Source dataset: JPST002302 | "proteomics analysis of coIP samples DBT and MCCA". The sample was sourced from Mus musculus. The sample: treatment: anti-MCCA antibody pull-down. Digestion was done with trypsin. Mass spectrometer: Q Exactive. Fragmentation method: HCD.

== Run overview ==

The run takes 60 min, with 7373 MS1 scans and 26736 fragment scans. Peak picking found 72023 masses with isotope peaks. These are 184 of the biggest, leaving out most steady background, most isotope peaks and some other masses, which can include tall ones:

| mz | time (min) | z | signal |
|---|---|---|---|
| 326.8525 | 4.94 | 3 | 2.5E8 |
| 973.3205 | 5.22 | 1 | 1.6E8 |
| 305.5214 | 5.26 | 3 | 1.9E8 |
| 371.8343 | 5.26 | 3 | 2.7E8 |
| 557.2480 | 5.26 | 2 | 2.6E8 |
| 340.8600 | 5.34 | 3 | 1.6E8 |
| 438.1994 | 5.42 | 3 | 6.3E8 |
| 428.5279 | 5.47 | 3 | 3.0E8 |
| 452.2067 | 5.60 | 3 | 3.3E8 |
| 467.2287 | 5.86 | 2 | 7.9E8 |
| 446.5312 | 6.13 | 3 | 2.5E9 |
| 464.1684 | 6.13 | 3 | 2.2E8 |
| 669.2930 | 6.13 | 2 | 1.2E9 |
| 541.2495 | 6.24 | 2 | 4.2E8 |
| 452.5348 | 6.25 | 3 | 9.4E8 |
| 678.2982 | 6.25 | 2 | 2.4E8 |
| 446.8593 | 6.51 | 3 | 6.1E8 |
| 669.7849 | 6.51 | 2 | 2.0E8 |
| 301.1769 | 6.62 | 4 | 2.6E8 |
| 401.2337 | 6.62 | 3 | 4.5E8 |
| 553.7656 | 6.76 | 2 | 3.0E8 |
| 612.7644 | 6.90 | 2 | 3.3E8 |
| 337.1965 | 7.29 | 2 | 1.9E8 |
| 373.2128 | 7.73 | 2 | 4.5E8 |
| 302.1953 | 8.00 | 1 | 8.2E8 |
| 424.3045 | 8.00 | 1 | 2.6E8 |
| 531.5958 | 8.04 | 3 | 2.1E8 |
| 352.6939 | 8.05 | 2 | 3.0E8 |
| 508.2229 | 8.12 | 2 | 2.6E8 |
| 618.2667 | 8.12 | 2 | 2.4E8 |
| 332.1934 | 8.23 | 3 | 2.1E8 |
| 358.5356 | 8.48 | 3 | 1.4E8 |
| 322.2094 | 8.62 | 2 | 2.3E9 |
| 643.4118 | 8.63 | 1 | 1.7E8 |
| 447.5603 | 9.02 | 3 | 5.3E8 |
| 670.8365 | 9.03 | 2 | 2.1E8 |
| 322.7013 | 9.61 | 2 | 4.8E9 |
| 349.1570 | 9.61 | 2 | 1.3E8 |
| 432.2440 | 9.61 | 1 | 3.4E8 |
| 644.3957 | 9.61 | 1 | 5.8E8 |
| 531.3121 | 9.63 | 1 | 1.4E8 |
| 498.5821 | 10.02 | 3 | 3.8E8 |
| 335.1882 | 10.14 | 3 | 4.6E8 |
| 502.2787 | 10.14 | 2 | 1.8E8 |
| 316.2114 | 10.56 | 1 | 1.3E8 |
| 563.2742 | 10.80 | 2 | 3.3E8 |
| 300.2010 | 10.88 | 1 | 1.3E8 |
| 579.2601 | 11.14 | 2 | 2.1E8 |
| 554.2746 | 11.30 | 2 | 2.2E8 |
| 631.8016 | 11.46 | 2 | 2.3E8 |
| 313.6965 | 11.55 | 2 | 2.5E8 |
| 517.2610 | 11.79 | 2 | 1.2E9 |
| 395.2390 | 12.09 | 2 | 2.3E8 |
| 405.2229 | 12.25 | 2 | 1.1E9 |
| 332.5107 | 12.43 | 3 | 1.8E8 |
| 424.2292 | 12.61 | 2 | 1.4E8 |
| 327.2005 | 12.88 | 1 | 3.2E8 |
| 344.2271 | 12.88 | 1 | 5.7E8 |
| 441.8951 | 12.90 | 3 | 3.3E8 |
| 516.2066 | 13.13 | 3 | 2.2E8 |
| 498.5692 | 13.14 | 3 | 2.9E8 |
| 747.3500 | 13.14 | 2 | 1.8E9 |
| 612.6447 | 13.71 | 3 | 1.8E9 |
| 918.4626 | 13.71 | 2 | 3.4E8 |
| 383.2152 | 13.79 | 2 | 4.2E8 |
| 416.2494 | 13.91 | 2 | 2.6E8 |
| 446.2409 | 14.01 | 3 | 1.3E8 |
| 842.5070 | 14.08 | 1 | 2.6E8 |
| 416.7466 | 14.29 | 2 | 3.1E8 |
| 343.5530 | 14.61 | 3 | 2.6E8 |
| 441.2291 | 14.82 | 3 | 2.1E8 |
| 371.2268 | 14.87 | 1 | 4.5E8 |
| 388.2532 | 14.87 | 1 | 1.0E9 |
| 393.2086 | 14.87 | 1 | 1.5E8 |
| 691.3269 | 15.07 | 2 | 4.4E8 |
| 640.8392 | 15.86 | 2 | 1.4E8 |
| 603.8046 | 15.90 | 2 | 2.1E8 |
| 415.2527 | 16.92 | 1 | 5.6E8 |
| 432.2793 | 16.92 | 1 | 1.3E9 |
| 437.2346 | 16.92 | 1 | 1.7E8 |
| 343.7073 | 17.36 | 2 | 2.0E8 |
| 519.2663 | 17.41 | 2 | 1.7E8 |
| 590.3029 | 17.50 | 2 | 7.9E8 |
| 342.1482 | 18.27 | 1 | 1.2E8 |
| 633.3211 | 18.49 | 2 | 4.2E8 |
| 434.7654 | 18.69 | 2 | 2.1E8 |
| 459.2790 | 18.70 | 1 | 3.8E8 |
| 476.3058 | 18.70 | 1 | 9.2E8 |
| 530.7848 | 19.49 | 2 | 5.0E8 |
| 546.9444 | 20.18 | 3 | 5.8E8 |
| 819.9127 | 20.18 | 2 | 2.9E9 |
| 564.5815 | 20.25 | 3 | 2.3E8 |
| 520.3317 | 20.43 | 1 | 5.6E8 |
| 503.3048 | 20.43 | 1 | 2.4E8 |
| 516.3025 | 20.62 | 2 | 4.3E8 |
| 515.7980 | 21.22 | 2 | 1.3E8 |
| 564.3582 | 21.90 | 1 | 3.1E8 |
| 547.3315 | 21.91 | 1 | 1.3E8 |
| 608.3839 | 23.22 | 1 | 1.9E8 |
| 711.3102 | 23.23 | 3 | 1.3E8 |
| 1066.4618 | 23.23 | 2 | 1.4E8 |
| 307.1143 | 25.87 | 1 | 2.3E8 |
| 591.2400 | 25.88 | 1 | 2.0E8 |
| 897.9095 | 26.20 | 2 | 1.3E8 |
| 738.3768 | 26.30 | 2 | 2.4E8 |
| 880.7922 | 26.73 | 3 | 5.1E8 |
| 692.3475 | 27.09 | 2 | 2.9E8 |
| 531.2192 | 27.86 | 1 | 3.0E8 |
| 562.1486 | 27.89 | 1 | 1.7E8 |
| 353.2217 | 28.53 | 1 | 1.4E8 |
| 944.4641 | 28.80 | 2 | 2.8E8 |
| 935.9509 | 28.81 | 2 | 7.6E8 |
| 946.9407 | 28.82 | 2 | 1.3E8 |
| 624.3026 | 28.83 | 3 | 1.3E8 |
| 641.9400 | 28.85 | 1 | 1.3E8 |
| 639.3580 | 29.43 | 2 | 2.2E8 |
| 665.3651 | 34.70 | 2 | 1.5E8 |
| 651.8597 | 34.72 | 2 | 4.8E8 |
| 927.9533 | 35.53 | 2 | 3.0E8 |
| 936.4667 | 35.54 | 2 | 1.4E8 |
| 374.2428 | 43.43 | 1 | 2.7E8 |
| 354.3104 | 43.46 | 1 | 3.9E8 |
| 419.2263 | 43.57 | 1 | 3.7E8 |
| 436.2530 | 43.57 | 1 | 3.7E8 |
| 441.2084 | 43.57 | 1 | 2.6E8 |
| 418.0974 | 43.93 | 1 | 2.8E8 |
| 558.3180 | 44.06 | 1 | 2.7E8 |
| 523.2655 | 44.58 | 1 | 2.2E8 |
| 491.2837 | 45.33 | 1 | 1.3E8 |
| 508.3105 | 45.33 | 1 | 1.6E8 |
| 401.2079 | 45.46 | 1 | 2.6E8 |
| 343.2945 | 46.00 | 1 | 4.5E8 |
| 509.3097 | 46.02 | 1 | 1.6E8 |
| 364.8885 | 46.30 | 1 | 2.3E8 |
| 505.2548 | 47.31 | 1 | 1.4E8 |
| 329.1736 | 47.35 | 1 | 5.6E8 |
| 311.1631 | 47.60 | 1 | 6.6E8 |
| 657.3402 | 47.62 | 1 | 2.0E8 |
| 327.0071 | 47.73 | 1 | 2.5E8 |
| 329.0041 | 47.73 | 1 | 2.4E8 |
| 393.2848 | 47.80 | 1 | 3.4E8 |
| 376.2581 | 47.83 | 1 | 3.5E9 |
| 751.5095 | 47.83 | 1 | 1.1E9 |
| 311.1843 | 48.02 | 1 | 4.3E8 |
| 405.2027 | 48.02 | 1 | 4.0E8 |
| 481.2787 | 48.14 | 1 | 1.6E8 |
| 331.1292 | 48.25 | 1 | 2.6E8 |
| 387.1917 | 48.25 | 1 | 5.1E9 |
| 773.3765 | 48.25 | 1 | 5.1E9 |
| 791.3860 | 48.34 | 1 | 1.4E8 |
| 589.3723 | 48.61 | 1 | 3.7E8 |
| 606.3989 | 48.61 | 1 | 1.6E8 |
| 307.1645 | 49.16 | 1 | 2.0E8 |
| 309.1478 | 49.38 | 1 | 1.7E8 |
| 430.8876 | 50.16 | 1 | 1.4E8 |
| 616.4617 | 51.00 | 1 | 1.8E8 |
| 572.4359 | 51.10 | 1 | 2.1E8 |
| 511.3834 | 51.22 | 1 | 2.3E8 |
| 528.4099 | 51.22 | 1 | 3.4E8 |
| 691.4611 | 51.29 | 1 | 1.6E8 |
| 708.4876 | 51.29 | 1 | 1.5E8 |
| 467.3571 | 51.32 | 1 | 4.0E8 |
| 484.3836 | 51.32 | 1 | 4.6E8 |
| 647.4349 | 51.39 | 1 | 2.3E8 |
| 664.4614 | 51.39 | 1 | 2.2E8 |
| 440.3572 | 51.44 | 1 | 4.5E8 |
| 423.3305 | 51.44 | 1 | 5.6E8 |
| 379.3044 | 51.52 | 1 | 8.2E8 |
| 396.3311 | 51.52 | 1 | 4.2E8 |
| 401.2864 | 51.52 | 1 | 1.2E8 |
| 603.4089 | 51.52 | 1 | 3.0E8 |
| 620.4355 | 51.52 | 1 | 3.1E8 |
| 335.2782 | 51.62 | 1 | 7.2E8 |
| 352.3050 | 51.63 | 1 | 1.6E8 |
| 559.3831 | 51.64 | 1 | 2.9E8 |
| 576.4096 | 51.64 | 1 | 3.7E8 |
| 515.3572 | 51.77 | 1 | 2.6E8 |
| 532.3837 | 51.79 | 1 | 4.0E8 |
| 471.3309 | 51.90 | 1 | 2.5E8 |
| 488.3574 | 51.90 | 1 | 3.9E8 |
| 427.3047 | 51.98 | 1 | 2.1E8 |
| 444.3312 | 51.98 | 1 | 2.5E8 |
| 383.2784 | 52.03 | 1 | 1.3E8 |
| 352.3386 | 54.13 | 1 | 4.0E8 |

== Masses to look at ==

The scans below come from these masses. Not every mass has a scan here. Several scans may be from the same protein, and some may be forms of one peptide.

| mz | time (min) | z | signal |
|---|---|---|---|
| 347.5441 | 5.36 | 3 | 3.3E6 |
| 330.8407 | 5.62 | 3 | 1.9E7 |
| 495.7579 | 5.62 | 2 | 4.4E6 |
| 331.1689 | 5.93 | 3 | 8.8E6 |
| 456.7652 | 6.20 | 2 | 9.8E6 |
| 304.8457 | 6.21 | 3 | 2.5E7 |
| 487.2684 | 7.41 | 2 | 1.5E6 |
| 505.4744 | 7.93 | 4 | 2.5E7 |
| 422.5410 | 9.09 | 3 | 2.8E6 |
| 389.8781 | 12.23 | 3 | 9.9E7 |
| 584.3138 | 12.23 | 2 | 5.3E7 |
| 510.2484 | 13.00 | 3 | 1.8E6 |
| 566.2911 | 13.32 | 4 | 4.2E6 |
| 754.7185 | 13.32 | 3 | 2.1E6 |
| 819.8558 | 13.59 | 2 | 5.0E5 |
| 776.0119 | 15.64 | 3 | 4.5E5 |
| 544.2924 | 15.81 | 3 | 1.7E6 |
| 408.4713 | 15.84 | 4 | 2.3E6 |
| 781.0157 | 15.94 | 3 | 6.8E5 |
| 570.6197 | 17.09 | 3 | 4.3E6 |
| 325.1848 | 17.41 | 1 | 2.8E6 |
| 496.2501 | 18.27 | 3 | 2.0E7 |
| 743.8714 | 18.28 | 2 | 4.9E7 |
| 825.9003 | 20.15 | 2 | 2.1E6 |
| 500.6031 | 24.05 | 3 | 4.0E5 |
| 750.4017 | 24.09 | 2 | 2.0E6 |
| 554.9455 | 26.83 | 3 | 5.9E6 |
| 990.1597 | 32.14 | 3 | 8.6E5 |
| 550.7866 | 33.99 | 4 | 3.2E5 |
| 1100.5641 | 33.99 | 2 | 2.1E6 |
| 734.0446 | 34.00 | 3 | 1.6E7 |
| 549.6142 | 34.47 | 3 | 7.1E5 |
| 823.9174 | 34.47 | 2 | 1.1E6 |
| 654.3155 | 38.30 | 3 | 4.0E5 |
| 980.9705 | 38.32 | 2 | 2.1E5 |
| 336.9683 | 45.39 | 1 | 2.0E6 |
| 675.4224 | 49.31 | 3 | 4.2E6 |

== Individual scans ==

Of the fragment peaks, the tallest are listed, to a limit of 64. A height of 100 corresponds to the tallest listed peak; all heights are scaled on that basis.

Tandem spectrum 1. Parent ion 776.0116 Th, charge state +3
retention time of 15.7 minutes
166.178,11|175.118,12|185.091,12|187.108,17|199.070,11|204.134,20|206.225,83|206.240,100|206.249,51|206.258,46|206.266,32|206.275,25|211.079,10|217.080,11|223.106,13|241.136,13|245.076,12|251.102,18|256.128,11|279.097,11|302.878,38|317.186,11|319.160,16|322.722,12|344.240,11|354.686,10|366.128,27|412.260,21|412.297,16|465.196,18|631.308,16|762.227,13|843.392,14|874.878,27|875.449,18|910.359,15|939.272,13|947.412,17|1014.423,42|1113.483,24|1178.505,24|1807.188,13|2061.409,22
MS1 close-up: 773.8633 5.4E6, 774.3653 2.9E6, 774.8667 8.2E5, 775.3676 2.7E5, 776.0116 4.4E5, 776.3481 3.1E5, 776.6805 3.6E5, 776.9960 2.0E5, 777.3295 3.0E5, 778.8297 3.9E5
Top candidate: VSYDLGSGM(+15.99)TSVVSNQNHN(+0.98)DGK (toss-up, 40%) / VSYDLGSGM(+15.99)TSVVSNQN(+0.98)HNDGK (long shot, 20%) / VSYDLGSGM(+15.99)TSVVSNQ(+0.98)NHNDGK (long shot, 20%) / VSYDLGSGM(+15.99)TSVVSN(+0.98)QNHNDGK (long shot, 10%)
The peaks do not settle the modification site.
Ion assignments under the best match: b2 = 187.11, y2 = 204.13, y3 = 319.16, b4 = 465.20, y17++ = 874.88, y8-NH3 = 910.36, y9 = 1014.42, y10 = 1113.48

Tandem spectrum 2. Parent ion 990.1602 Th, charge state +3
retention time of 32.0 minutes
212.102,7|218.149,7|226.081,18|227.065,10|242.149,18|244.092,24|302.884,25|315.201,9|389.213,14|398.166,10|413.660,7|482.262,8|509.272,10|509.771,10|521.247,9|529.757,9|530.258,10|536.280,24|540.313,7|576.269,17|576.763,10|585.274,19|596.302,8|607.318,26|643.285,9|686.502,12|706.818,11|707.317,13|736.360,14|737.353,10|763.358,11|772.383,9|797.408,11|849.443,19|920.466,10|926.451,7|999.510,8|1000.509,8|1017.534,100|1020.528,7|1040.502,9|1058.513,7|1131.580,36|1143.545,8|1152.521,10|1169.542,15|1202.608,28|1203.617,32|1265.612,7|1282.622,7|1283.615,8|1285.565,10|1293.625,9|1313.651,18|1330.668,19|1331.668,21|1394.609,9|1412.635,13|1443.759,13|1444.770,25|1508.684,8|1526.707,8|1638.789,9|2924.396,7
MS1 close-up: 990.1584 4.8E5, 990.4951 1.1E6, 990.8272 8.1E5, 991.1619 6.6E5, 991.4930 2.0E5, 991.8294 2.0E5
Top candidate: ENPNAN(+0.98)KGTLEDQIIQANPALEAFGNAK (toss-up, 50%) / ENPN(+0.98)ANKGTLEDQIIQANPALEAFGNAK (toss-up, 45%)
The peaks do not settle the modification site.
Ion assignments under the best match: internal-NP = 212.10, y2 = 218.15, b2-H2O = 226.08, b2-NH3 = 227.07, internal-QI = 242.15, b2 = 244.09, y4 = 389.21, internal-PNAN(+0.98) = 398.17, internal-PALEA = 482.26, y10++ = 509.27, y10++ isotope = 509.77, y5 = 536.28, b11-H2O++ = 576.27, b11-NH3++ = 576.76, b11++ = 585.27, y6 = 607.32, b13++ = 706.82, b13++ isotope = 707.32, y7 = 736.36, b14++ = 763.36, y8 = 849.44, y10-H2O = 999.51, y10-NH3 = 1000.51, y10 = 1017.53, b10 = 1040.50, y11 = 1131.58, b11-NH3 = 1152.52, b11 = 1169.54, y12 = 1202.61, y12 isotope = 1203.62, y13-NH3 = 1313.65, y13 = 1330.67, y13 isotope = 1331.67, b13-H2O = 1394.61, b13 = 1412.64, y14 = 1443.76, b14-NH3 = 1508.68, b15 = 1638.79

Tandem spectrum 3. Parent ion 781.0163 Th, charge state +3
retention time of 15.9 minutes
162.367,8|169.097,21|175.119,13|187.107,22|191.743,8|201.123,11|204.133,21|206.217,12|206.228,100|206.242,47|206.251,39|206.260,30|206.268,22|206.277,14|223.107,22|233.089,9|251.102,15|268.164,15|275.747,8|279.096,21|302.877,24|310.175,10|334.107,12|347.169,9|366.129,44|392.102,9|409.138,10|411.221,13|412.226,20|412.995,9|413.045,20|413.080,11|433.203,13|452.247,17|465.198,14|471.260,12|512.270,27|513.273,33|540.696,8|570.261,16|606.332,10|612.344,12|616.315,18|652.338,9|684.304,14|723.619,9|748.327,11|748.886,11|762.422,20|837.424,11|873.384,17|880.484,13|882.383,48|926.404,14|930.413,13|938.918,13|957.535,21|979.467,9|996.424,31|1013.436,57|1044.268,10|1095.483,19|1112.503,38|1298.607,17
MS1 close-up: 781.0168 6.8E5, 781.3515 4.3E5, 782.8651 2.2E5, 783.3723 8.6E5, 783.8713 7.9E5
Top candidate: VSYDLGSGM(+31.99)TSVVSNQNHNDGK (very likely, 85%)
Ion assignments: b2-H2O = 169.10, b2 = 187.11, y2 = 204.13, internal-SYD = 366.13, internal-SGM(+31.99)T = 409.14, y4 = 433.20, b4 = 465.20, y5 = 570.26, y6 = 684.30, y17-H2O++ = 873.38, y17++ = 882.38, y8 = 926.40, y18-NH3++ = 930.41, y18++ = 938.92, y9 = 1013.44, y10-NH3 = 1095.48, y10 = 1112.50, y12 = 1298.61

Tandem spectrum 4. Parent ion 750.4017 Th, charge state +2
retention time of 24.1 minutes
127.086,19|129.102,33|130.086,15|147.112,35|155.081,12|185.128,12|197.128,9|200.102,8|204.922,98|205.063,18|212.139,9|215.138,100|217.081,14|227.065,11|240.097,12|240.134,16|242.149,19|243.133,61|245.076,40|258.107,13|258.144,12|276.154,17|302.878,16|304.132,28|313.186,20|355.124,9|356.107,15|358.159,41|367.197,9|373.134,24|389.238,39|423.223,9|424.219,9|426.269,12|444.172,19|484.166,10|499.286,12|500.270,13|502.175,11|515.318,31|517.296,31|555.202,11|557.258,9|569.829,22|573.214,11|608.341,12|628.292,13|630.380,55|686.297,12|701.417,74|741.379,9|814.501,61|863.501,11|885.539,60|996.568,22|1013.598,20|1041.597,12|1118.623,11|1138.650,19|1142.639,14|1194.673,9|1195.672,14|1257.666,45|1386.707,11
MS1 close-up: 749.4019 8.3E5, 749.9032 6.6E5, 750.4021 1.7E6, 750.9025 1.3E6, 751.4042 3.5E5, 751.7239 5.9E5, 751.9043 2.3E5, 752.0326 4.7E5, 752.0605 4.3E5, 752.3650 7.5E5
Top candidate: IEDEQALALQLQ(+0.98)K (near certain, 99%)
Ion assignments: y1-H2O = 129.10, y1-NH3 = 130.09, y1 = 147.11, internal-AL = 185.13, internal-QA = 200.10, a2 = 215.14, internal-ED-CO = 217.08, internal-ED-H2O = 227.07, internal-EQ-H2O = 240.10, internal-LQ = 242.15, b2 = 243.13, internal-ED = 245.08, internal-EQ = 258.11, y2-H2O = 258.14, y2 = 276.15, internal-QAL = 313.19, internal-DEQ-H2O = 355.12, b3 = 358.16, internal-DEQ = 373.13, y3 = 389.24, internal-LALQ = 426.27, internal-DEQA = 444.17, y4-H2O = 499.29, y4-NH3 = 500.27, internal-EDEQ = 502.18, y4 = 517.30, y5 = 630.38, b6 = 686.30, y6 = 701.42, y7 = 814.50, y8 = 885.54, y9-NH3 = 996.57, y9 = 1013.60, y10 = 1142.64, y11 = 1257.67, y12 = 1386.71

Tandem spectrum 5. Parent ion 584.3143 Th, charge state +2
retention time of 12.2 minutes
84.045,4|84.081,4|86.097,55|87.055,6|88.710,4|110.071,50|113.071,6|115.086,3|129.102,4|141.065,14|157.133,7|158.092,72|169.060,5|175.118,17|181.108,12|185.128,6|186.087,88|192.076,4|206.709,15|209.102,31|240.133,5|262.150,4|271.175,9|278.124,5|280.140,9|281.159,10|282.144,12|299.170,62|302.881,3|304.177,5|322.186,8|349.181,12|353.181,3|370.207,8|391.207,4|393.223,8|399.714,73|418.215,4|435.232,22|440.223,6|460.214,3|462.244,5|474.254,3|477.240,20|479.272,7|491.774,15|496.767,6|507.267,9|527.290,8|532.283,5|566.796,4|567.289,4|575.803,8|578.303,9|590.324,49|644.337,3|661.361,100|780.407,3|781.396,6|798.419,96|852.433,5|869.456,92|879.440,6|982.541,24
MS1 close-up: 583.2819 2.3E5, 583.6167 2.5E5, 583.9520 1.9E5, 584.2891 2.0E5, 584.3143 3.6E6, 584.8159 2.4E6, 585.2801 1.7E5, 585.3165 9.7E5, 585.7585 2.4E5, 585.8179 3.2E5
Top candidate: NALAHALQSSR (near certain, 99%)
Ion assignments: imm(Q-NH3) = 84.05, imm(L/I) = 86.10, a1 = 87.06, imm(H) = 110.07, internal-AL-CO = 157.13, a2 = 158.09, b2-NH3 = 169.06, y1 = 175.12, internal-AH-CO = 181.11, internal-AL = 185.13, b2 = 186.09, internal-AH = 209.10, y2 = 262.15, a3 = 271.18, internal-AHA = 280.14, b3-H2O = 281.16, b3-NH3 = 282.14, b3 = 299.17, internal-LAH = 322.19, y3 = 349.18, b4-NH3 = 353.18, b4 = 370.21, internal-ALAH = 393.22, y7++ = 399.71, y8++ = 435.23, y4-NH3 = 460.21, y4 = 477.24, a5 = 479.27, y9++ = 491.77, b5 = 507.27, y10++ = 527.29, prec-NH3++ = 575.80, b6 = 578.30, y5 = 590.32, y6-NH3 = 644.34, y6 = 661.36, y7-H2O = 780.41, y7-NH3 = 781.40, y7 = 798.42, y8-NH3 = 852.43, y8 = 869.46, y9 = 982.54

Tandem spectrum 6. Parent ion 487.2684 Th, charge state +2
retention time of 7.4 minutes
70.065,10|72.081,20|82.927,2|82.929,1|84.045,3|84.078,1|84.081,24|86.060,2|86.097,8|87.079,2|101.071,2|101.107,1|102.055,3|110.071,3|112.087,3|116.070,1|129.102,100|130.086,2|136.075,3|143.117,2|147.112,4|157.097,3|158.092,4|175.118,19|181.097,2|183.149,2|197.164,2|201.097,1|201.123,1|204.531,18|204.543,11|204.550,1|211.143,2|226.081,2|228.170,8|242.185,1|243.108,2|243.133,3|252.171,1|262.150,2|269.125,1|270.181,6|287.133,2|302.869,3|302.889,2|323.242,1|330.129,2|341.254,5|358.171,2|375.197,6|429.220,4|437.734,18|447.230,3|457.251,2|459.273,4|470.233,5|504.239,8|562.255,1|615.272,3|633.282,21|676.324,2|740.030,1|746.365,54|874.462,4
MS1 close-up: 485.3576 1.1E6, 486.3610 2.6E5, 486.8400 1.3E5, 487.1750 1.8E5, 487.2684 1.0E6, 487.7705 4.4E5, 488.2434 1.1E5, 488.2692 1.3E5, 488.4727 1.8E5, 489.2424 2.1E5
Top candidate: VKLEEAQ(+0.98)R (near certain, 99%)
Ion assignments: imm(V) = 72.08, imm(E-H2O) = 84.05, imm(K-NH3) = 84.08, imm(L/I) = 86.10, imm(K) = 101.11, imm(E) = 102.06, imm(R-NH3) = 112.09, y1-NH3 = 158.09, y1 = 175.12, b2-NH3 = 211.14, b2 = 228.17, internal-KL = 242.19, internal-LE = 243.13, y2-NH3 = 287.13, b3-H2O = 323.24, internal-EEA = 330.13, b3 = 341.25, y3-NH3 = 358.17, y3 = 375.20, y7-NH3++ = 429.22, y7++ = 437.73, y4 = 504.24, y5-H2O = 615.27, y5 = 633.28, y6 = 746.37, y7 = 874.46

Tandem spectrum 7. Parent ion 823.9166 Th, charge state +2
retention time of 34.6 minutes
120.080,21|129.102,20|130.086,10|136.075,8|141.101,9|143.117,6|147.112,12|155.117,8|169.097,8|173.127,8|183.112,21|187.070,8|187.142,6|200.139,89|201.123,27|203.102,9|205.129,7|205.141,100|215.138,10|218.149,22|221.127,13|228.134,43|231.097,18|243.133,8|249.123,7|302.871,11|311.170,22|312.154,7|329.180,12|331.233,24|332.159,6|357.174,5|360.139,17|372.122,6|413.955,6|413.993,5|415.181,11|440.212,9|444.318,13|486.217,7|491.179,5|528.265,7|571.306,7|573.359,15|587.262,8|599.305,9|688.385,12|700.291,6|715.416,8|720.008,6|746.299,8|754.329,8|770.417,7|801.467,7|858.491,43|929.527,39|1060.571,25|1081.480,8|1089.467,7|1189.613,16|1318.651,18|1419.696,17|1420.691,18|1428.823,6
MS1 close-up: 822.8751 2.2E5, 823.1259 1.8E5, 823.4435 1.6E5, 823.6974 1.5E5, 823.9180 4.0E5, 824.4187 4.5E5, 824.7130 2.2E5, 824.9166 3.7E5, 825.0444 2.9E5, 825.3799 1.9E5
Top candidate: NLTEEMAGLDEIIAK (near certain, 99%)
Ion assignments: y1-H2O = 129.10, y1-NH3 = 130.09, y1 = 147.11, internal-LT-CO = 187.14, a2 = 200.14, y2-NH3 = 201.12, internal-TE-CO = 203.10, internal-LT = 215.14, y2 = 218.15, b2 = 228.13, internal-TE = 231.10, internal-EI = 243.13, b3-H2O = 311.17, b3-NH3 = 312.15, b3 = 329.18, y3 = 331.23, internal-AGLD = 357.17, internal-TEE = 360.14, internal-GLDE = 415.18, b4-H2O = 440.21, y4 = 444.32, internal-TEEM = 491.18, y5 = 573.36, b5 = 587.26, y6 = 688.39, b6-H2O = 700.29, y7 = 801.47, y8 = 858.49, y9 = 929.53, y10 = 1060.57, y11 = 1189.61, y12 = 1318.65, y13 = 1419.70, y13 isotope = 1420.69

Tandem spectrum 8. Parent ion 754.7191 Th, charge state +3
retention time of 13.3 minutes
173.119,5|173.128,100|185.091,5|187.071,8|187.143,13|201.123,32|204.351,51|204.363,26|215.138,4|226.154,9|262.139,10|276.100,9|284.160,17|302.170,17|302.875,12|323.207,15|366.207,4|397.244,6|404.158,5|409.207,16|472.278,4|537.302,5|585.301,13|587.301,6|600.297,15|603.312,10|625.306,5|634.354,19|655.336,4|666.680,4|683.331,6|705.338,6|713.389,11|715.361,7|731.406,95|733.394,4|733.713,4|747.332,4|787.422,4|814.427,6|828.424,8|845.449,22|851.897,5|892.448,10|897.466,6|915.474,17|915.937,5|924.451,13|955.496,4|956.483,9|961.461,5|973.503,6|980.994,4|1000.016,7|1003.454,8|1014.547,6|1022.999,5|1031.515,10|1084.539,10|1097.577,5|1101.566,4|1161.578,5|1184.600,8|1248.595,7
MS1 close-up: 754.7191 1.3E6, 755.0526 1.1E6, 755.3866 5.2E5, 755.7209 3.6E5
Top candidate: TVTIKEDQVM(+15.99)QQNPPKFDK (near certain, 99%)
Ion assignments: a2 = 173.13, internal-TI-CO = 187.14, b2 = 201.12, internal-TI = 215.14, internal-PK = 226.15, y2 = 262.14, internal-M(+15.99)Q = 276.10, b3-H2O = 284.16, b3 = 302.17, internal-PPK = 323.21, y6++ = 366.21, b4-H2O = 397.24, internal-M(+15.99)QQ = 404.16, y3 = 409.21, internal-TIKE = 472.28, y4 = 537.30, internal-PPKFD = 585.30, y5 = 634.35, y6 = 731.41, b7 = 787.42, y7-NH3 = 828.42, y7 = 845.45, y14-NH3++ = 851.90, y15-CH4SO++ = 892.45, b8-H2O = 897.47, b8 = 915.47, y15-NH3++ = 915.94, y15++ = 924.45, y8-H2O = 955.50, y8-NH3 = 956.48, y8 = 973.50, y16++ = 980.99, b9 = 1014.55, y17-NH3++ = 1023.00, y17++ = 1031.52, y9-NH3 = 1084.54, b10-CH4SO = 1097.58, y9 = 1101.57, b10 = 1161.58, y10-CH4SO = 1184.60, y10 = 1248.60

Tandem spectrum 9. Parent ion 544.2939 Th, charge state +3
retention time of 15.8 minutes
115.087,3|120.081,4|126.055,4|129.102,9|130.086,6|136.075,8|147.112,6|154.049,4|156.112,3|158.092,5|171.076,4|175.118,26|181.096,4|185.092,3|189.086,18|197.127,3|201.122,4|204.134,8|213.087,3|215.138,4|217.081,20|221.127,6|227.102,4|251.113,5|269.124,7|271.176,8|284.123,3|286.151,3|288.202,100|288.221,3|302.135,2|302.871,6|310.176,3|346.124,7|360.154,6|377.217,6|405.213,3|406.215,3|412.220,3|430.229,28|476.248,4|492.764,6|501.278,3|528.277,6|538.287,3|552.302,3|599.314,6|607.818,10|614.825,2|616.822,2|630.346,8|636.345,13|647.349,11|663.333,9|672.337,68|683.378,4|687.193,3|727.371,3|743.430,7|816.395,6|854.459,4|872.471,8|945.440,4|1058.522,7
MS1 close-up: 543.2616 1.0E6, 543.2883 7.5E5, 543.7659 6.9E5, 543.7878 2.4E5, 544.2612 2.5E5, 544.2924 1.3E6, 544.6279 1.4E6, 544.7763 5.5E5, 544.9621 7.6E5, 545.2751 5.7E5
Top candidate: ERLEAQTRPFDIR (near certain, 99%)
Ion assignments: imm(F) = 120.08, y1-NH3 = 158.09, y1 = 175.12, b2-NH3 = 269.12, y2-NH3 = 271.18, b2 = 286.15, y2 = 288.20, internal-PFD = 360.15, b8++ = 492.76, y12+++ = 501.28, b4 = 528.28, prec-H2O+++ = 538.29, y9++ = 552.30, b5 = 599.31, y10-H2O++ = 607.82, b10++ = 614.83, y10++ = 616.82, y5 = 647.35, b11-H2O++ = 663.33, b11++ = 672.34, b6 = 727.37

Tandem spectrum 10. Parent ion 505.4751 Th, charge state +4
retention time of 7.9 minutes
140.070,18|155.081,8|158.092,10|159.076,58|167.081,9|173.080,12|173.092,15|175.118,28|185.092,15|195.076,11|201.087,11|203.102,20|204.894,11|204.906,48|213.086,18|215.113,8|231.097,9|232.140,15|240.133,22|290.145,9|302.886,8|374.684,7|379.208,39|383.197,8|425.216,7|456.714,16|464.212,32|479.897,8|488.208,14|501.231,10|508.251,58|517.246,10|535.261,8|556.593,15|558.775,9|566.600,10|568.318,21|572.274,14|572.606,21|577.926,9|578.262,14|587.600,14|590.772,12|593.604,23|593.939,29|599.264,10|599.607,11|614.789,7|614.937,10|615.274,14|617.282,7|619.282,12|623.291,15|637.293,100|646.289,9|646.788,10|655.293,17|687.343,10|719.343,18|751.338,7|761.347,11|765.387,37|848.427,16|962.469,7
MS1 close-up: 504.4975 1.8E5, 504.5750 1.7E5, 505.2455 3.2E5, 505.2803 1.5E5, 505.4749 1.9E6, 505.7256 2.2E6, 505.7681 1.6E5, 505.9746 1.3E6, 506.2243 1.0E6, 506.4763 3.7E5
Top candidate: SAETEKEM(+15.99)ANM(+15.99)KEEFGR (near certain, 99%)
Ion assignments: y1-NH3 = 158.09, b2 = 159.08, y1 = 175.12, y2-NH3 = 215.11, y2 = 232.14, y6-NH3++ = 374.68, y3 = 379.21, y6++ = 383.20, y7++ = 456.71, b9-H2O++ = 488.21, y12+++ = 501.23, y4 = 508.25, y14+++ = 577.93, y14+++ isotope = 578.26, y5-H2O = 619.28, y5 = 637.29, y12-CH4SO++ = 719.34, y12++ = 751.34, y6 = 765.39, y7-CH4SO = 848.43, y8-CH4SO = 962.47

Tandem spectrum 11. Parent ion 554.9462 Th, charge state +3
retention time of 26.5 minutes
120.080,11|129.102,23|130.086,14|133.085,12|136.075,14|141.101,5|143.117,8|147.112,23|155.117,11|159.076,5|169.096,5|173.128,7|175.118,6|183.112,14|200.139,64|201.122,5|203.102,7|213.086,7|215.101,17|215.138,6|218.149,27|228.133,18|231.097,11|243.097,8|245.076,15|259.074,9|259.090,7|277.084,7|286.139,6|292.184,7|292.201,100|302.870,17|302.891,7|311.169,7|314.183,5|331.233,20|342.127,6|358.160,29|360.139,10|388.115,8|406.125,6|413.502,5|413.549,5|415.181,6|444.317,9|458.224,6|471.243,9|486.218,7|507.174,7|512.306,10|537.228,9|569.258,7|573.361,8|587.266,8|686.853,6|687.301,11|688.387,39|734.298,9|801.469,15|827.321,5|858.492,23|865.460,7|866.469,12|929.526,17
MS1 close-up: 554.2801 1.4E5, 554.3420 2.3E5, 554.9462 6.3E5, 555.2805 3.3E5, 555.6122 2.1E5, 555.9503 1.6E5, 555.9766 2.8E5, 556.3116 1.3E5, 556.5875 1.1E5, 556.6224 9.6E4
Relative to scan 7, this peptide measures about 16.00 Da heavier. The peaks in common include that scan's y2, y3, y4, y5, y6, y7, y8 and y9.
Top candidate: NLTEEM(+15.99)AGLDEIIAK (near certain, 99%)
Ion assignments: y1-H2O = 129.10, y1-NH3 = 130.09, y1 = 147.11, a2 = 200.14, y2-NH3 = 201.12, y2 = 218.15, b2 = 228.13, internal-GLD = 286.14, b3-H2O = 311.17, y3 = 331.23, internal-TEE-H2O = 342.13, internal-LDE = 358.16, internal-TEE = 360.14, internal-EEM(+15.99)-H2O = 388.12, internal-EEM(+15.99) = 406.13, internal-GLDE = 415.18, y4 = 444.32, b4 = 458.22, internal-LDEI = 471.24, internal-TEEM(+15.99) = 507.17, b5-H2O = 569.26, y5 = 573.36, b5 = 587.27, y6 = 688.39, b6 = 734.30, y7 = 801.47, y8 = 858.49, y9 = 929.53

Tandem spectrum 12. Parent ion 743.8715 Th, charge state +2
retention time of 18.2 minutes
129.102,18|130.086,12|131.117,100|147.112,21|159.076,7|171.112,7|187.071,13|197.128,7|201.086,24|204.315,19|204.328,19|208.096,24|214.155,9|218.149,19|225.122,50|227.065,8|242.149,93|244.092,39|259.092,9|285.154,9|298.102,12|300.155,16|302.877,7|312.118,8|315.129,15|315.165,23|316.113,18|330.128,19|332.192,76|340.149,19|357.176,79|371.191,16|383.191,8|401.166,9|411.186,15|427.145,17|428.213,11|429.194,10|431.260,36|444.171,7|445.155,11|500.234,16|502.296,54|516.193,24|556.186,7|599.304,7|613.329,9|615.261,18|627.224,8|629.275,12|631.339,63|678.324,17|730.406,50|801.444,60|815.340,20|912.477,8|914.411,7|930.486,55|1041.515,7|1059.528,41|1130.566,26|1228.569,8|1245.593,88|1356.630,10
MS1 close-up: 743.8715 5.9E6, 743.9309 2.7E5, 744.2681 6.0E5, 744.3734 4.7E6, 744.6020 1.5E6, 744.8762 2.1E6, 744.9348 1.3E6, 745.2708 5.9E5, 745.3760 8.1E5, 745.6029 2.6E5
Top candidate: LQDAEEAVEAVNAK (near certain, 99%)
Ion assignments: y1-H2O = 129.10, y1-NH3 = 130.09, y1 = 147.11, internal-DA-CO = 159.08, internal-AV = 171.11, internal-DA = 187.07, internal-AE = 201.09, a2 = 214.16, y2 = 218.15, b2-NH3 = 225.12, b2 = 242.15, internal-QD = 244.09, internal-EE = 259.09, internal-AVN = 285.15, internal-DAE-H2O = 298.10, internal-EAV = 300.16, internal-AEE-H2O = 312.12, internal-QDA = 315.13, y3-NH3 = 315.17, internal-DAE = 316.11, internal-AEE = 330.13, y3 = 332.19, b3-NH3 = 340.15, b3 = 357.18, internal-AVEA = 371.19, internal-AEEA = 401.17, b4-NH3 = 411.19, b4 = 428.21, internal-EEAV = 429.19, y4 = 431.26, internal-QDAE = 444.17, internal-DAEE = 445.16, y5 = 502.30, y6-H2O = 613.33, y6 = 631.34, y13-H2O++ = 678.32, y7 = 730.41, y8 = 801.44, y9-H2O = 912.48, y9 = 930.49, y10-H2O = 1041.52, y10 = 1059.53, y11 = 1130.57, y12-NH3 = 1228.57, y12 = 1245.59, y13-NH3 = 1356.63

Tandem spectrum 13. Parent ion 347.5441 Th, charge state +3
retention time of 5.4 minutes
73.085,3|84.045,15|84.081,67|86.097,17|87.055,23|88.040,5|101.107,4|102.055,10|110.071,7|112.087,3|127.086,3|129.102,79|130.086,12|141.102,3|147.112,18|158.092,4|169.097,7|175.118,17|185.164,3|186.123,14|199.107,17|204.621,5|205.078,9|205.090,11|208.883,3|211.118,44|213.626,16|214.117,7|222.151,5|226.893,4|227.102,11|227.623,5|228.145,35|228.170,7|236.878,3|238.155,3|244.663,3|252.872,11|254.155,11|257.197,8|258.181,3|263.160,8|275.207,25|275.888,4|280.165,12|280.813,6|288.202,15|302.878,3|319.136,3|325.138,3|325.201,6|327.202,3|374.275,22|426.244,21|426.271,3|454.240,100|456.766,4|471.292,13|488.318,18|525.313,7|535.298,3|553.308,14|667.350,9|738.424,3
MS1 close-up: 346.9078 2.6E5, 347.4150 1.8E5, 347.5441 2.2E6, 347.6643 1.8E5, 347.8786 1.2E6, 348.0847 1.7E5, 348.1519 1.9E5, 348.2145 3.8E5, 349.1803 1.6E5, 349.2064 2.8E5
Top candidate: ARPEVNVKK (near certain, 99%)
Ion assignments: imm(E-H2O) = 84.05, imm(K-NH3) = 84.08, imm(N) = 87.06, imm(K) = 101.11, imm(E) = 102.06, imm(R-NH3) = 112.09, y1-H2O = 129.10, y1-NH3 = 130.09, y1 = 147.11, b2-NH3 = 211.12, b4++ = 227.62, b2 = 228.15, y4++ = 244.66, y2-H2O = 257.20, y2-NH3 = 258.18, y2 = 275.21, b3 = 325.20, y3 = 374.28, a4 = 426.24, b4 = 454.24, y4-NH3 = 471.29, y4 = 488.32, a5 = 525.31, b5-H2O = 535.30, b5 = 553.31, b6 = 667.35

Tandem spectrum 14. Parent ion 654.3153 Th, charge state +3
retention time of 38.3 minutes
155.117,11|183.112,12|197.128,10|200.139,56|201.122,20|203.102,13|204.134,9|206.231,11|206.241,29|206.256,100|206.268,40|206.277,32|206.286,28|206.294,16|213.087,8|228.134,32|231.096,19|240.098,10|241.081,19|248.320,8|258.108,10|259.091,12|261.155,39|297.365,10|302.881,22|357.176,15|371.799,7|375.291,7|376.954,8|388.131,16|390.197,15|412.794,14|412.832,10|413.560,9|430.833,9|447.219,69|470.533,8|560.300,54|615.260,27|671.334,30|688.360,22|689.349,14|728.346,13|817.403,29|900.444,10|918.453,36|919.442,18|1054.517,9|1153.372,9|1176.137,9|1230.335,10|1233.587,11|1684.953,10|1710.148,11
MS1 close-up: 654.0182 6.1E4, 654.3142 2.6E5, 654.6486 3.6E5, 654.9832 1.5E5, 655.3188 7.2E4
Top candidate: NLQ(+0.98)EEISDLTEQLGEGGK (very likely, 95%) / N(+0.98)LQEEISDLTEQLGEGGK (long shot, 5%)
The peaks do not settle the modification site.
Ion assignments under the best match: internal-IS-H2O = 183.11, a2 = 200.14, internal-IS = 201.12, internal-TE-CO = 203.10, y2 = 204.13, internal-TE-H2O = 213.09, b2 = 228.13, internal-TE = 231.10, internal-EQ-H2O = 240.10, internal-Q(+0.98)E-H2O = 241.08, internal-EQ = 258.11, internal-Q(+0.98)E = 259.09, y3 = 261.16, b3 = 357.18, internal-Q(+0.98)EE = 388.13, y4 = 390.20, y5 = 447.22, y6 = 560.30, b5 = 615.26, y7-NH3 = 671.33, y7 = 688.36, b6 = 728.35, y8 = 817.40, y9-H2O = 900.44, y9 = 918.45, y12 = 1233.59

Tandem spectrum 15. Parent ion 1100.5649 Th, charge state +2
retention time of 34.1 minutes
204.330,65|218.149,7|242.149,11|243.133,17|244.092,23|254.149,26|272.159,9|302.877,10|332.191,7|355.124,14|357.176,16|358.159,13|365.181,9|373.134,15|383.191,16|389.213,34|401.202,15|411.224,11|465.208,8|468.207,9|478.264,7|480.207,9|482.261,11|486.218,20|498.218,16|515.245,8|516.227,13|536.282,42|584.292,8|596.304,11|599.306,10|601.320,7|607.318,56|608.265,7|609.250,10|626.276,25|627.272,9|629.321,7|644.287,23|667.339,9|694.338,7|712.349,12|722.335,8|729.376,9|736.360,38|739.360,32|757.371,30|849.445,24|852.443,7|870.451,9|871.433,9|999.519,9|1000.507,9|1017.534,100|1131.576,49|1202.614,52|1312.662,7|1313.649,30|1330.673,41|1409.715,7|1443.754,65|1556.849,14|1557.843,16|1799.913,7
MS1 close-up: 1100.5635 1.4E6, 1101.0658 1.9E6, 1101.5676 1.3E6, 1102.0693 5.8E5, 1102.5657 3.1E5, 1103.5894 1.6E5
Top candidate: GTLEDQIIQANPALEAFGNAK (near certain, 99%)
Ion assignments: y2 = 218.15, internal-QI = 242.15, internal-LE = 243.13, internal-DQ = 244.09, b3-H2O = 254.15, b3 = 272.16, y3 = 332.19, internal-EDQ-H2O = 355.12, internal-DQI = 357.18, internal-LED = 358.16, internal-EDQ = 373.13, b4-H2O = 383.19, y4 = 389.21, b4 = 401.20, internal-PALE = 411.22, internal-PALEA = 482.26, internal-LEDQ = 486.22, b5-H2O = 498.22, b5 = 516.23, y5 = 536.28, y6 = 607.32, b6-H2O = 626.28, b6 = 644.29, a7 = 729.38, y7 = 736.36, b7-H2O = 739.36, b7 = 757.37, y8 = 849.45, b8-H2O = 852.44, b8 = 870.45, y10-H2O = 999.52, y10-NH3 = 1000.51, y10 = 1017.53, y11 = 1131.58, y12 = 1202.61, y13-H2O = 1312.66, y13-NH3 = 1313.65, y13 = 1330.67, y14 = 1443.75, y15 = 1556.85, y15 isotope = 1557.84, y17 = 1799.91

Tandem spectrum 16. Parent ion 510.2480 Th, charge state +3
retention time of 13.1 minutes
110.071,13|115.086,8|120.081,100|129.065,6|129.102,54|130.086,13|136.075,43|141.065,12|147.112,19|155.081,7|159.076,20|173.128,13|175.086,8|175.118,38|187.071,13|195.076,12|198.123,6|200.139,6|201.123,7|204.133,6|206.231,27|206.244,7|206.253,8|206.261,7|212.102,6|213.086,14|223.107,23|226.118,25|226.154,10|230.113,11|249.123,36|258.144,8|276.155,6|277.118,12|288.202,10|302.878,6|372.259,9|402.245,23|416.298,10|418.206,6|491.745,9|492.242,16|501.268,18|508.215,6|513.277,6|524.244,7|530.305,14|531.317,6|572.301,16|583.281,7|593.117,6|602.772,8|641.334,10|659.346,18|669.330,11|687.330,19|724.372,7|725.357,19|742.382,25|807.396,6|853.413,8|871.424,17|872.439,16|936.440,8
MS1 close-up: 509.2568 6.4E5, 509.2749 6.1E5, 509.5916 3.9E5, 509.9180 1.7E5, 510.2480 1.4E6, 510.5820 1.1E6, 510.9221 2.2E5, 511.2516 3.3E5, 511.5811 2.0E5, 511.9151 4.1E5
Top candidate: LSYTQQ(+0.98)M(+15.99)EDLKR (likely, 70%) / LSYTQ(+0.98)QM(+15.99)EDLKR (long shot, 5%)
The peaks do not settle the modification site.
Ion assignments under the best match: imm(Y) = 136.08, a2 = 173.13, y1 = 175.12, y3-NH3++ = 200.14, b2 = 201.12, y3 = 416.30, y8-NH3++ = 524.24, y4 = 531.32, y9++ = 583.28, y6 = 807.40, y7-CH4SO = 872.44, y7 = 936.44

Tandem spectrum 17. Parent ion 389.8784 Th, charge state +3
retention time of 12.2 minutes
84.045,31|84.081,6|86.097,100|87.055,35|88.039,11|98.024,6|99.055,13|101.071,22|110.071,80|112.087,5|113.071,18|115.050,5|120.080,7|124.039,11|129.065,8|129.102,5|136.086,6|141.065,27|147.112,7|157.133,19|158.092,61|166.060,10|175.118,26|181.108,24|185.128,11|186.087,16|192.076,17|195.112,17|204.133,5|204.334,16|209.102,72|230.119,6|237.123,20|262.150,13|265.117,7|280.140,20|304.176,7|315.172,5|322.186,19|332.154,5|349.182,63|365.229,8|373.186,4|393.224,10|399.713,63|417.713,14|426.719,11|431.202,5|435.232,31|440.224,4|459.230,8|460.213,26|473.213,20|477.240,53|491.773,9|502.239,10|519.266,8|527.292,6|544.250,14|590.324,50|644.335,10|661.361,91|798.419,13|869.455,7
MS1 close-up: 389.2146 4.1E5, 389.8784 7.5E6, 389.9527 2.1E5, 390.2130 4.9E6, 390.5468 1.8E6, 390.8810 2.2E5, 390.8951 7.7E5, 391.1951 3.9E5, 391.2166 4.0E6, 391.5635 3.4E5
The same neutral mass as scan 5, at another charge and at about the same time. Shared peaks include that scan's y5, y6, y7, y7++, y8, y8++, y9++ and y10++.
Top candidate: NALAHALQSSR (near certain, 99%)
Ion assignments: imm(Q-NH3) = 84.05, imm(L/I) = 86.10, a1 = 87.06, imm(Q) = 101.07, imm(H) = 110.07, imm(R-NH3) = 112.09, internal-AL-CO = 157.13, a2 = 158.09, y1 = 175.12, internal-AH-CO = 181.11, internal-AL = 185.13, b2 = 186.09, internal-AH = 209.10, y4-H2O++ = 230.12, y2 = 262.15, internal-AHA = 280.14, internal-LAH = 322.19, y3-NH3 = 332.15, y3 = 349.18, internal-ALAH = 393.22, y7++ = 399.71, y8-NH3++ = 426.72, y8++ = 435.23, y4-H2O = 459.23, y4-NH3 = 460.21, y4 = 477.24, y9++ = 491.77, y10++ = 527.29, y5 = 590.32, y6-NH3 = 644.34, y6 = 661.36, y7 = 798.42, y8 = 869.46

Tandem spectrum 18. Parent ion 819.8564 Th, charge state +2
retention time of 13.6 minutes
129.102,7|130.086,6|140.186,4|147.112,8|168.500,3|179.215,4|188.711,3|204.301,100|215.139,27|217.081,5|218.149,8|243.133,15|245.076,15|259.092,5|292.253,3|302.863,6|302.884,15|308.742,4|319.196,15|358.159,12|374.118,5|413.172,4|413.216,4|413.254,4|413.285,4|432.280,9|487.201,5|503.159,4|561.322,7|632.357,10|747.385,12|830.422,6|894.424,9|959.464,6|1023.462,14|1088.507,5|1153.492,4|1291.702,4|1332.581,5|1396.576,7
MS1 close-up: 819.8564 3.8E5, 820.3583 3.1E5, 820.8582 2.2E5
Top candidate: LEDEEEM(+15.99)N(+0.98)AELTAK (near certain, 99%)
Ion assignments: y1-H2O = 129.10, y1-NH3 = 130.09, y1 = 147.11, a2 = 215.14, internal-ED-CO = 217.08, y2 = 218.15, b2 = 243.13, internal-ED = 245.08, internal-EE = 259.09, y3 = 319.20, b3 = 358.16, internal-EDE = 374.12, y4 = 432.28, b4 = 487.20, internal-EDEE = 503.16, y5 = 561.32, y6 = 632.36, y7 = 747.39, y8-CH4SO = 830.42, y8 = 894.42, y9-CH4SO = 959.46, y9 = 1023.46, y10-CH4SO = 1088.51, y12-CH4SO = 1332.58, y12 = 1396.58

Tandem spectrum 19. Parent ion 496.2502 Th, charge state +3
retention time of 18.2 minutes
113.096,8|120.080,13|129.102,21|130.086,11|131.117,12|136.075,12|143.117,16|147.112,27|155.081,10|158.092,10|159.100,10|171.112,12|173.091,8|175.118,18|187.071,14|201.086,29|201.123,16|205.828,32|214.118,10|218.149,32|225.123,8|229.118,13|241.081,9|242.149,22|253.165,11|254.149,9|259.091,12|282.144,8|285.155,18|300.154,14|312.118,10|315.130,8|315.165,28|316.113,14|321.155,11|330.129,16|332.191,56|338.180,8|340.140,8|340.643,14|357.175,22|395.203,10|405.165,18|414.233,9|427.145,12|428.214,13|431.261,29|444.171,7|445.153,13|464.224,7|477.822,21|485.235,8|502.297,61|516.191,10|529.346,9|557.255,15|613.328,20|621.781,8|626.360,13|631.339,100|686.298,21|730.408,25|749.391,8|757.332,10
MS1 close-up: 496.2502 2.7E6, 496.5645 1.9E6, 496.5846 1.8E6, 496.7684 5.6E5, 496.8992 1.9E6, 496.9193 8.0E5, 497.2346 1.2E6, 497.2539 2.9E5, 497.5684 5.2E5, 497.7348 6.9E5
Same neutral mass as scan 12, in a different charge state and at about the same time. Shared peaks include that scan's b4, y1, y2, y3, y4, y5, y6 and y7.
Top candidate: LQDAEEAVEAVNAK (near certain, 99%)
Ion assignments: y1-H2O = 129.10, y1-NH3 = 130.09, internal-AV-CO = 143.12, y1 = 147.11, internal-AV = 171.11, internal-AE-CO = 173.09, internal-DA = 187.07, internal-AE = 201.09, y2-NH3 = 201.12, internal-VN = 214.12, y2 = 218.15, b2-NH3 = 225.12, internal-VE = 229.12, internal-EE-H2O = 241.08, b2 = 242.15, internal-EE = 259.09, internal-EAV-H2O = 282.14, internal-AVN = 285.16, internal-EAV = 300.15, internal-AEE-H2O = 312.12, internal-QDA = 315.13, y3-NH3 = 315.17, internal-DAE = 316.11, internal-AEE = 330.13, y3 = 332.19, b3 = 357.18, y4-NH3 = 414.23, b4 = 428.21, y4 = 431.26, internal-QDAE = 444.17, internal-DAEE = 445.15, y5 = 502.30, b5 = 557.26, y6-H2O = 613.33, y6 = 631.34, b6 = 686.30, y7 = 730.41, b7 = 757.33

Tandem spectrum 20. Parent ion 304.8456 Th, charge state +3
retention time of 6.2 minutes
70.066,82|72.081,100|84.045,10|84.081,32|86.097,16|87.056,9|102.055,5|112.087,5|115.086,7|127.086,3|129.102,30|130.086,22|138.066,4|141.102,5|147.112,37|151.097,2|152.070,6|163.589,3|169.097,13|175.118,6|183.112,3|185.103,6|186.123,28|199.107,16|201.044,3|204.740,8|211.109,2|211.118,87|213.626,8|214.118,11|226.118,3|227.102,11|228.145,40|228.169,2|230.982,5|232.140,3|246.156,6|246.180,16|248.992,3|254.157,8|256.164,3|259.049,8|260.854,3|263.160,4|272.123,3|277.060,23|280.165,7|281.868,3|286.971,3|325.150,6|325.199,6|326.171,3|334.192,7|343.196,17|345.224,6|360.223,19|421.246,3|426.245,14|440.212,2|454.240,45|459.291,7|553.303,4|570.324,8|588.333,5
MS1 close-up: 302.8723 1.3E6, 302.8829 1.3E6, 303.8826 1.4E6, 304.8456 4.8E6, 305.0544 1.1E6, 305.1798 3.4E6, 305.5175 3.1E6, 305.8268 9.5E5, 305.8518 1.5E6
Compared with scan 13, the neutral mass is about 128.10 Da lighter. Shared peaks include scan 13's b2, b3, b4, b5 and y1. Moved by the same mass: scan 13's y3 to 246.18 (y2 here), y4 to 360.22 (y3 here).
Top candidate: ARPEVNVK (near certain, 99%)
Ion assignments: imm(P) = 70.07, imm(V) = 72.08, imm(E-H2O) = 84.05, imm(K-NH3) = 84.08, imm(N) = 87.06, imm(E) = 102.06, imm(R-NH3) = 112.09, y1-H2O = 129.10, y1-NH3 = 130.09, y1 = 147.11, internal-VN-CO = 186.12, internal-PE-CO = 199.11, b2-NH3 = 211.12, internal-VN = 214.12, internal-PE = 227.10, b2 = 228.15, y2-H2O = 228.17, y2 = 246.18, b3 = 325.20, internal-PEV = 326.17, y6-H2O++ = 334.19, y6++ = 343.20, y3 = 360.22, y7++ = 421.25, a4 = 426.25, internal-PEVN = 440.21, b4 = 454.24, y4 = 459.29, b5 = 553.30, y5-H2O = 570.32, y5 = 588.33

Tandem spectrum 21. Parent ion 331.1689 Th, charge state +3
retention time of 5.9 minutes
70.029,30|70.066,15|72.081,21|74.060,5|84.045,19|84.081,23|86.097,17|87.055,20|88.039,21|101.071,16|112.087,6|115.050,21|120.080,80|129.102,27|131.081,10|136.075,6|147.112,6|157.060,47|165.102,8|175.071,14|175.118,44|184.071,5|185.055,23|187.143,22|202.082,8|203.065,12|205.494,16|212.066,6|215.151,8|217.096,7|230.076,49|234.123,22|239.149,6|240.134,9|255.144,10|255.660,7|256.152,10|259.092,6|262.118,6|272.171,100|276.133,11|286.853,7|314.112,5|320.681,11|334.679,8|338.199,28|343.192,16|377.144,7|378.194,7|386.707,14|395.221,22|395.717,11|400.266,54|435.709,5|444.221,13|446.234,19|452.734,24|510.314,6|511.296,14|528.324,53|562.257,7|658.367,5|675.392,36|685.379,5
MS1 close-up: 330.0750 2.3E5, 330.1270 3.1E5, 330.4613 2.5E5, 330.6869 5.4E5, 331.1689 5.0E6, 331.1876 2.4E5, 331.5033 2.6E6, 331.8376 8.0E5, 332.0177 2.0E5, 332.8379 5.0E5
Top candidate: SN(+0.98)NFQKPR (toss-up, 60%) / SNN(+0.98)FQKPR (toss-up, 40%)
The peaks do not settle the modification site.
Ion assignments under the best match: imm(P) = 70.07, imm(Q-NH3) = 84.05, imm(K-NH3) = 84.08, imm(N) = 87.06, imm(Q) = 101.07, imm(R-NH3) = 112.09, imm(F) = 120.08, a2 = 175.07, y1 = 175.12, b2-H2O = 185.06, internal-N(+0.98)N-CO = 202.08, b2 = 203.07, internal-N(+0.98)N = 230.08, internal-NF-CO = 234.12, y2-NH3 = 255.14, y4-NH3++ = 256.15, internal-NF = 262.12, y2 = 272.17, internal-FQ = 276.13, y5++ = 338.20, internal-N(+0.98)NF = 377.14, y6-NH3++ = 386.71, y6++ = 395.22, y3 = 400.27, y7-NH3++ = 444.22, y7++ = 452.73, y4-H2O = 510.31, y4-NH3 = 511.30, y4 = 528.32, y5-NH3 = 658.37, y5 = 675.39

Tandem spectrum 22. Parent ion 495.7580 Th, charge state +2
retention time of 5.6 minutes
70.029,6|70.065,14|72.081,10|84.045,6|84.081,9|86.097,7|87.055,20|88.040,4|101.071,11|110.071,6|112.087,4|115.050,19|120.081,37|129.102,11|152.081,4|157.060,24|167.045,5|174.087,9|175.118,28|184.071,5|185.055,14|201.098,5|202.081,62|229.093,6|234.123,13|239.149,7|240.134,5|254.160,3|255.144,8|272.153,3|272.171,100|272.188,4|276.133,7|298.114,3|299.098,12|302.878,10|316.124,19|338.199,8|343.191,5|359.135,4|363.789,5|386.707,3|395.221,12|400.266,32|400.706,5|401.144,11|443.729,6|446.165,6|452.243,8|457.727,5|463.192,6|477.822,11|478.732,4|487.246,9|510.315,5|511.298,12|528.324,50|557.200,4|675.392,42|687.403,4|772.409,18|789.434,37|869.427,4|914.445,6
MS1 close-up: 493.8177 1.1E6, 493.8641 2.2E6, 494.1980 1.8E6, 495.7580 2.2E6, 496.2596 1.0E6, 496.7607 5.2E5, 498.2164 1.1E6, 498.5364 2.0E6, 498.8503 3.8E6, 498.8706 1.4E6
Top candidate: SNNFQKPR (near certain, 99%)
Ion assignments: imm(P) = 70.07, imm(Q-NH3) = 84.05, imm(K-NH3) = 84.08, imm(N) = 87.06, imm(Q) = 101.07, imm(R-NH3) = 112.09, imm(F) = 120.08, a2 = 174.09, y1 = 175.12, b2-H2O = 184.07, b2-NH3 = 185.06, internal-NN-CO = 201.10, b2 = 202.08, internal-NN = 229.09, y2-H2O = 254.16, y2-NH3 = 255.14, y2 = 272.17, internal-FQ = 276.13, b3-H2O = 298.11, b3-NH3 = 299.10, b3 = 316.12, y5++ = 338.20, y6-NH3++ = 386.71, y6++ = 395.22, y3 = 400.27, y7-NH3++ = 443.73, b4-NH3 = 446.17, y7++ = 452.24, b4 = 463.19, prec-NH3++ = 487.25, y4-H2O = 510.32, y4-NH3 = 511.30, y4 = 528.32, y5 = 675.39, y6-NH3 = 772.41, y6 = 789.43

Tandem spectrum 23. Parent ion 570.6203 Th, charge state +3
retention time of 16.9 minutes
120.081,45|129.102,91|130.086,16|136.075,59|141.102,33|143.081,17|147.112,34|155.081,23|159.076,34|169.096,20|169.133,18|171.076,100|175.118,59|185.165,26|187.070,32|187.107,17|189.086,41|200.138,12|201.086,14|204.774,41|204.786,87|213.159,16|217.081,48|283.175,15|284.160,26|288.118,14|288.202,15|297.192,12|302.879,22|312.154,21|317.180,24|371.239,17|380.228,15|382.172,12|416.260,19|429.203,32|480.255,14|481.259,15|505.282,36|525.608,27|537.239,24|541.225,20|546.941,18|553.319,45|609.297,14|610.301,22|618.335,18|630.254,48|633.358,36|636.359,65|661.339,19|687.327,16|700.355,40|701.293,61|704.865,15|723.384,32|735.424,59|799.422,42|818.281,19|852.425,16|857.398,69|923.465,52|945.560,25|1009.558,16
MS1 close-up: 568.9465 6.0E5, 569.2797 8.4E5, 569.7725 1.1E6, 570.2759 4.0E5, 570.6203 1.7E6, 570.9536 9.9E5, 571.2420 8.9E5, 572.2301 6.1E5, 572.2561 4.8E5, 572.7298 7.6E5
Top candidate: APGVM(+15.99)DNPLVM(+15.99)HQLR (toss-up, 60%) / AP(+15.99)GVMDNPLVM(+15.99)HQLR (long shot, 10%)
The peaks do not settle the modification site.
Ion assignments under the best match: a2 = 141.10, b2 = 169.10, y1 = 175.12, y2 = 288.20, y3 = 416.26, y8++ = 505.28, y14+++ = 546.94, y4 = 553.32, y5-CH4SO = 636.36, y5 = 700.36, b7 = 701.29, y6-CH4SO = 735.42, y6 = 799.42, y8-CH4SO = 945.56, y8 = 1009.56

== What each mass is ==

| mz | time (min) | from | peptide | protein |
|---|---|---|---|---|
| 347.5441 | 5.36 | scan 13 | ARPEVNVKK | Lama2 |
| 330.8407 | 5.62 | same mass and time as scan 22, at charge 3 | SNNFQKPR | Myh6 (or a close relative) |
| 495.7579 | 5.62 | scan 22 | SNNFQKPR | Myh6 (or a close relative) |
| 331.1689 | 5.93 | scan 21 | SN(+0.98)NFQKPR (site uncertain) | Myh6 (or a close relative) |
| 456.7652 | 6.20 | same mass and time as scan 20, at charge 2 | ARPEVNVK | Lama2 |
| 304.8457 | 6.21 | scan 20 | ARPEVNVK | Lama2 |
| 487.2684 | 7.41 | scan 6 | VKLEEAQ(+0.98)R | Myh6 |
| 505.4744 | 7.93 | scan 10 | SAETEKEM(+15.99)ANM(+15.99)KEEFGR | Myh6 |
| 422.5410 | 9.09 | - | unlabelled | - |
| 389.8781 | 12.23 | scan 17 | NALAHALQSSR | Myh6 (or a close relative) |
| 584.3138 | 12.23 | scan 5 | NALAHALQSSR | Myh6 (or a close relative) |
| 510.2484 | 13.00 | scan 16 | LSYTQQ(+0.98)M(+15.99)EDLKR (uncertain) | Myh6, if the peptide is right |
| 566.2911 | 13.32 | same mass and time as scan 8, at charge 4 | TVTIKEDQVM(+15.99)QQNPPKFDK | Myh6 |
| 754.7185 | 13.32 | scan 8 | TVTIKEDQVM(+15.99)QQNPPKFDK | Myh6 |
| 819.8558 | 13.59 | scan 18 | LEDEEEM(+15.99)N(+0.98)AELTAK | Myh6 (or a close relative) |
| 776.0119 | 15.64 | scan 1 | VSYDLGSGM(+15.99)TSVVSNQNHN(+0.98)DGK (site uncertain) | Lama2 |
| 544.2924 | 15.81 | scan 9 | ERLEAQTRPFDIR | Myh6 |
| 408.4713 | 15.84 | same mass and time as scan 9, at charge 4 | ERLEAQTRPFDIR | Myh6 |
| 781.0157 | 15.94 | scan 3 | VSYDLGSGM(+31.99)TSVVSNQNHNDGK | Lama2 |
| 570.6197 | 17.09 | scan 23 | APGVM(+15.99)DNPLVM(+15.99)HQLR (uncertain) | Myh6, if the peptide is right |
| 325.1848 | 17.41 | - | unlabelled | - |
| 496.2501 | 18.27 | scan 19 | LQDAEEAVEAVNAK | Myh6 (or a close relative) |
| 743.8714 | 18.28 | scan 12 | LQDAEEAVEAVNAK | Myh6 (or a close relative) |
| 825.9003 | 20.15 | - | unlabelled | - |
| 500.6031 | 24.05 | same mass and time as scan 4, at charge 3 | IEDEQALALQLQ(+0.98)K | Myh6 |
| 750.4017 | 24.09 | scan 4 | IEDEQALALQLQ(+0.98)K | Myh6 |
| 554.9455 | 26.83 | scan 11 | NLTEEM(+15.99)AGLDEIIAK | Myh6 |
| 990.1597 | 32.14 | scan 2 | ENPNAN(+0.98)KGTLEDQIIQANPALEAFGNAK (site uncertain) | Myh6 |
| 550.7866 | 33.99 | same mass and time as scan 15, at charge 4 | GTLEDQIIQANPALEAFGNAK | Myh6 (or a close relative) |
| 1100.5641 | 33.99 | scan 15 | GTLEDQIIQANPALEAFGNAK | Myh6 (or a close relative) |
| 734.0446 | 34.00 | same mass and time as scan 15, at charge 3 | GTLEDQIIQANPALEAFGNAK | Myh6 (or a close relative) |
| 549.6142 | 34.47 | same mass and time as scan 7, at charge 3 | NLTEEMAGLDEIIAK | Myh6 |
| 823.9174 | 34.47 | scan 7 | NLTEEMAGLDEIIAK | Myh6 |
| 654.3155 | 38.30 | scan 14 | NLQ(+0.98)EEISDLTEQLGEGGK (site uncertain) | Myh6 |
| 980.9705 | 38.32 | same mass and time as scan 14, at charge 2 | NLQ(+0.98)EEISDLTEQLGEGGK (site uncertain) | Myh6 |
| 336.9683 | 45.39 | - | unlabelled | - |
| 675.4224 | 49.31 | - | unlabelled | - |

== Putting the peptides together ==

- Scans 1, 3, 13 and 20: 3 peptides of Laminin subunit alpha-2 (Lama2, Q60675). These scans cover residues 2396-2417 and 2479-2487 of its 3118 residues.
- Scans 2, 4, 5, 6, 7, 8, 9, 10, 11, 12, 14, 15, 17, 18, 19, 21 and 22: 13 peptides of Myosin-6 (Myh6, Q02566). These scans cover residues 22-34, 68-86, 208-235, 561-568, 844-860, 928-941, 979-993, 1096-1108, 1263-1270, 1329-1339, 1399-1412 and 1506-1523 of its 1938 residues. 5 of the peptides could also come from a close relative. Scans 16 and 23 may belong here too.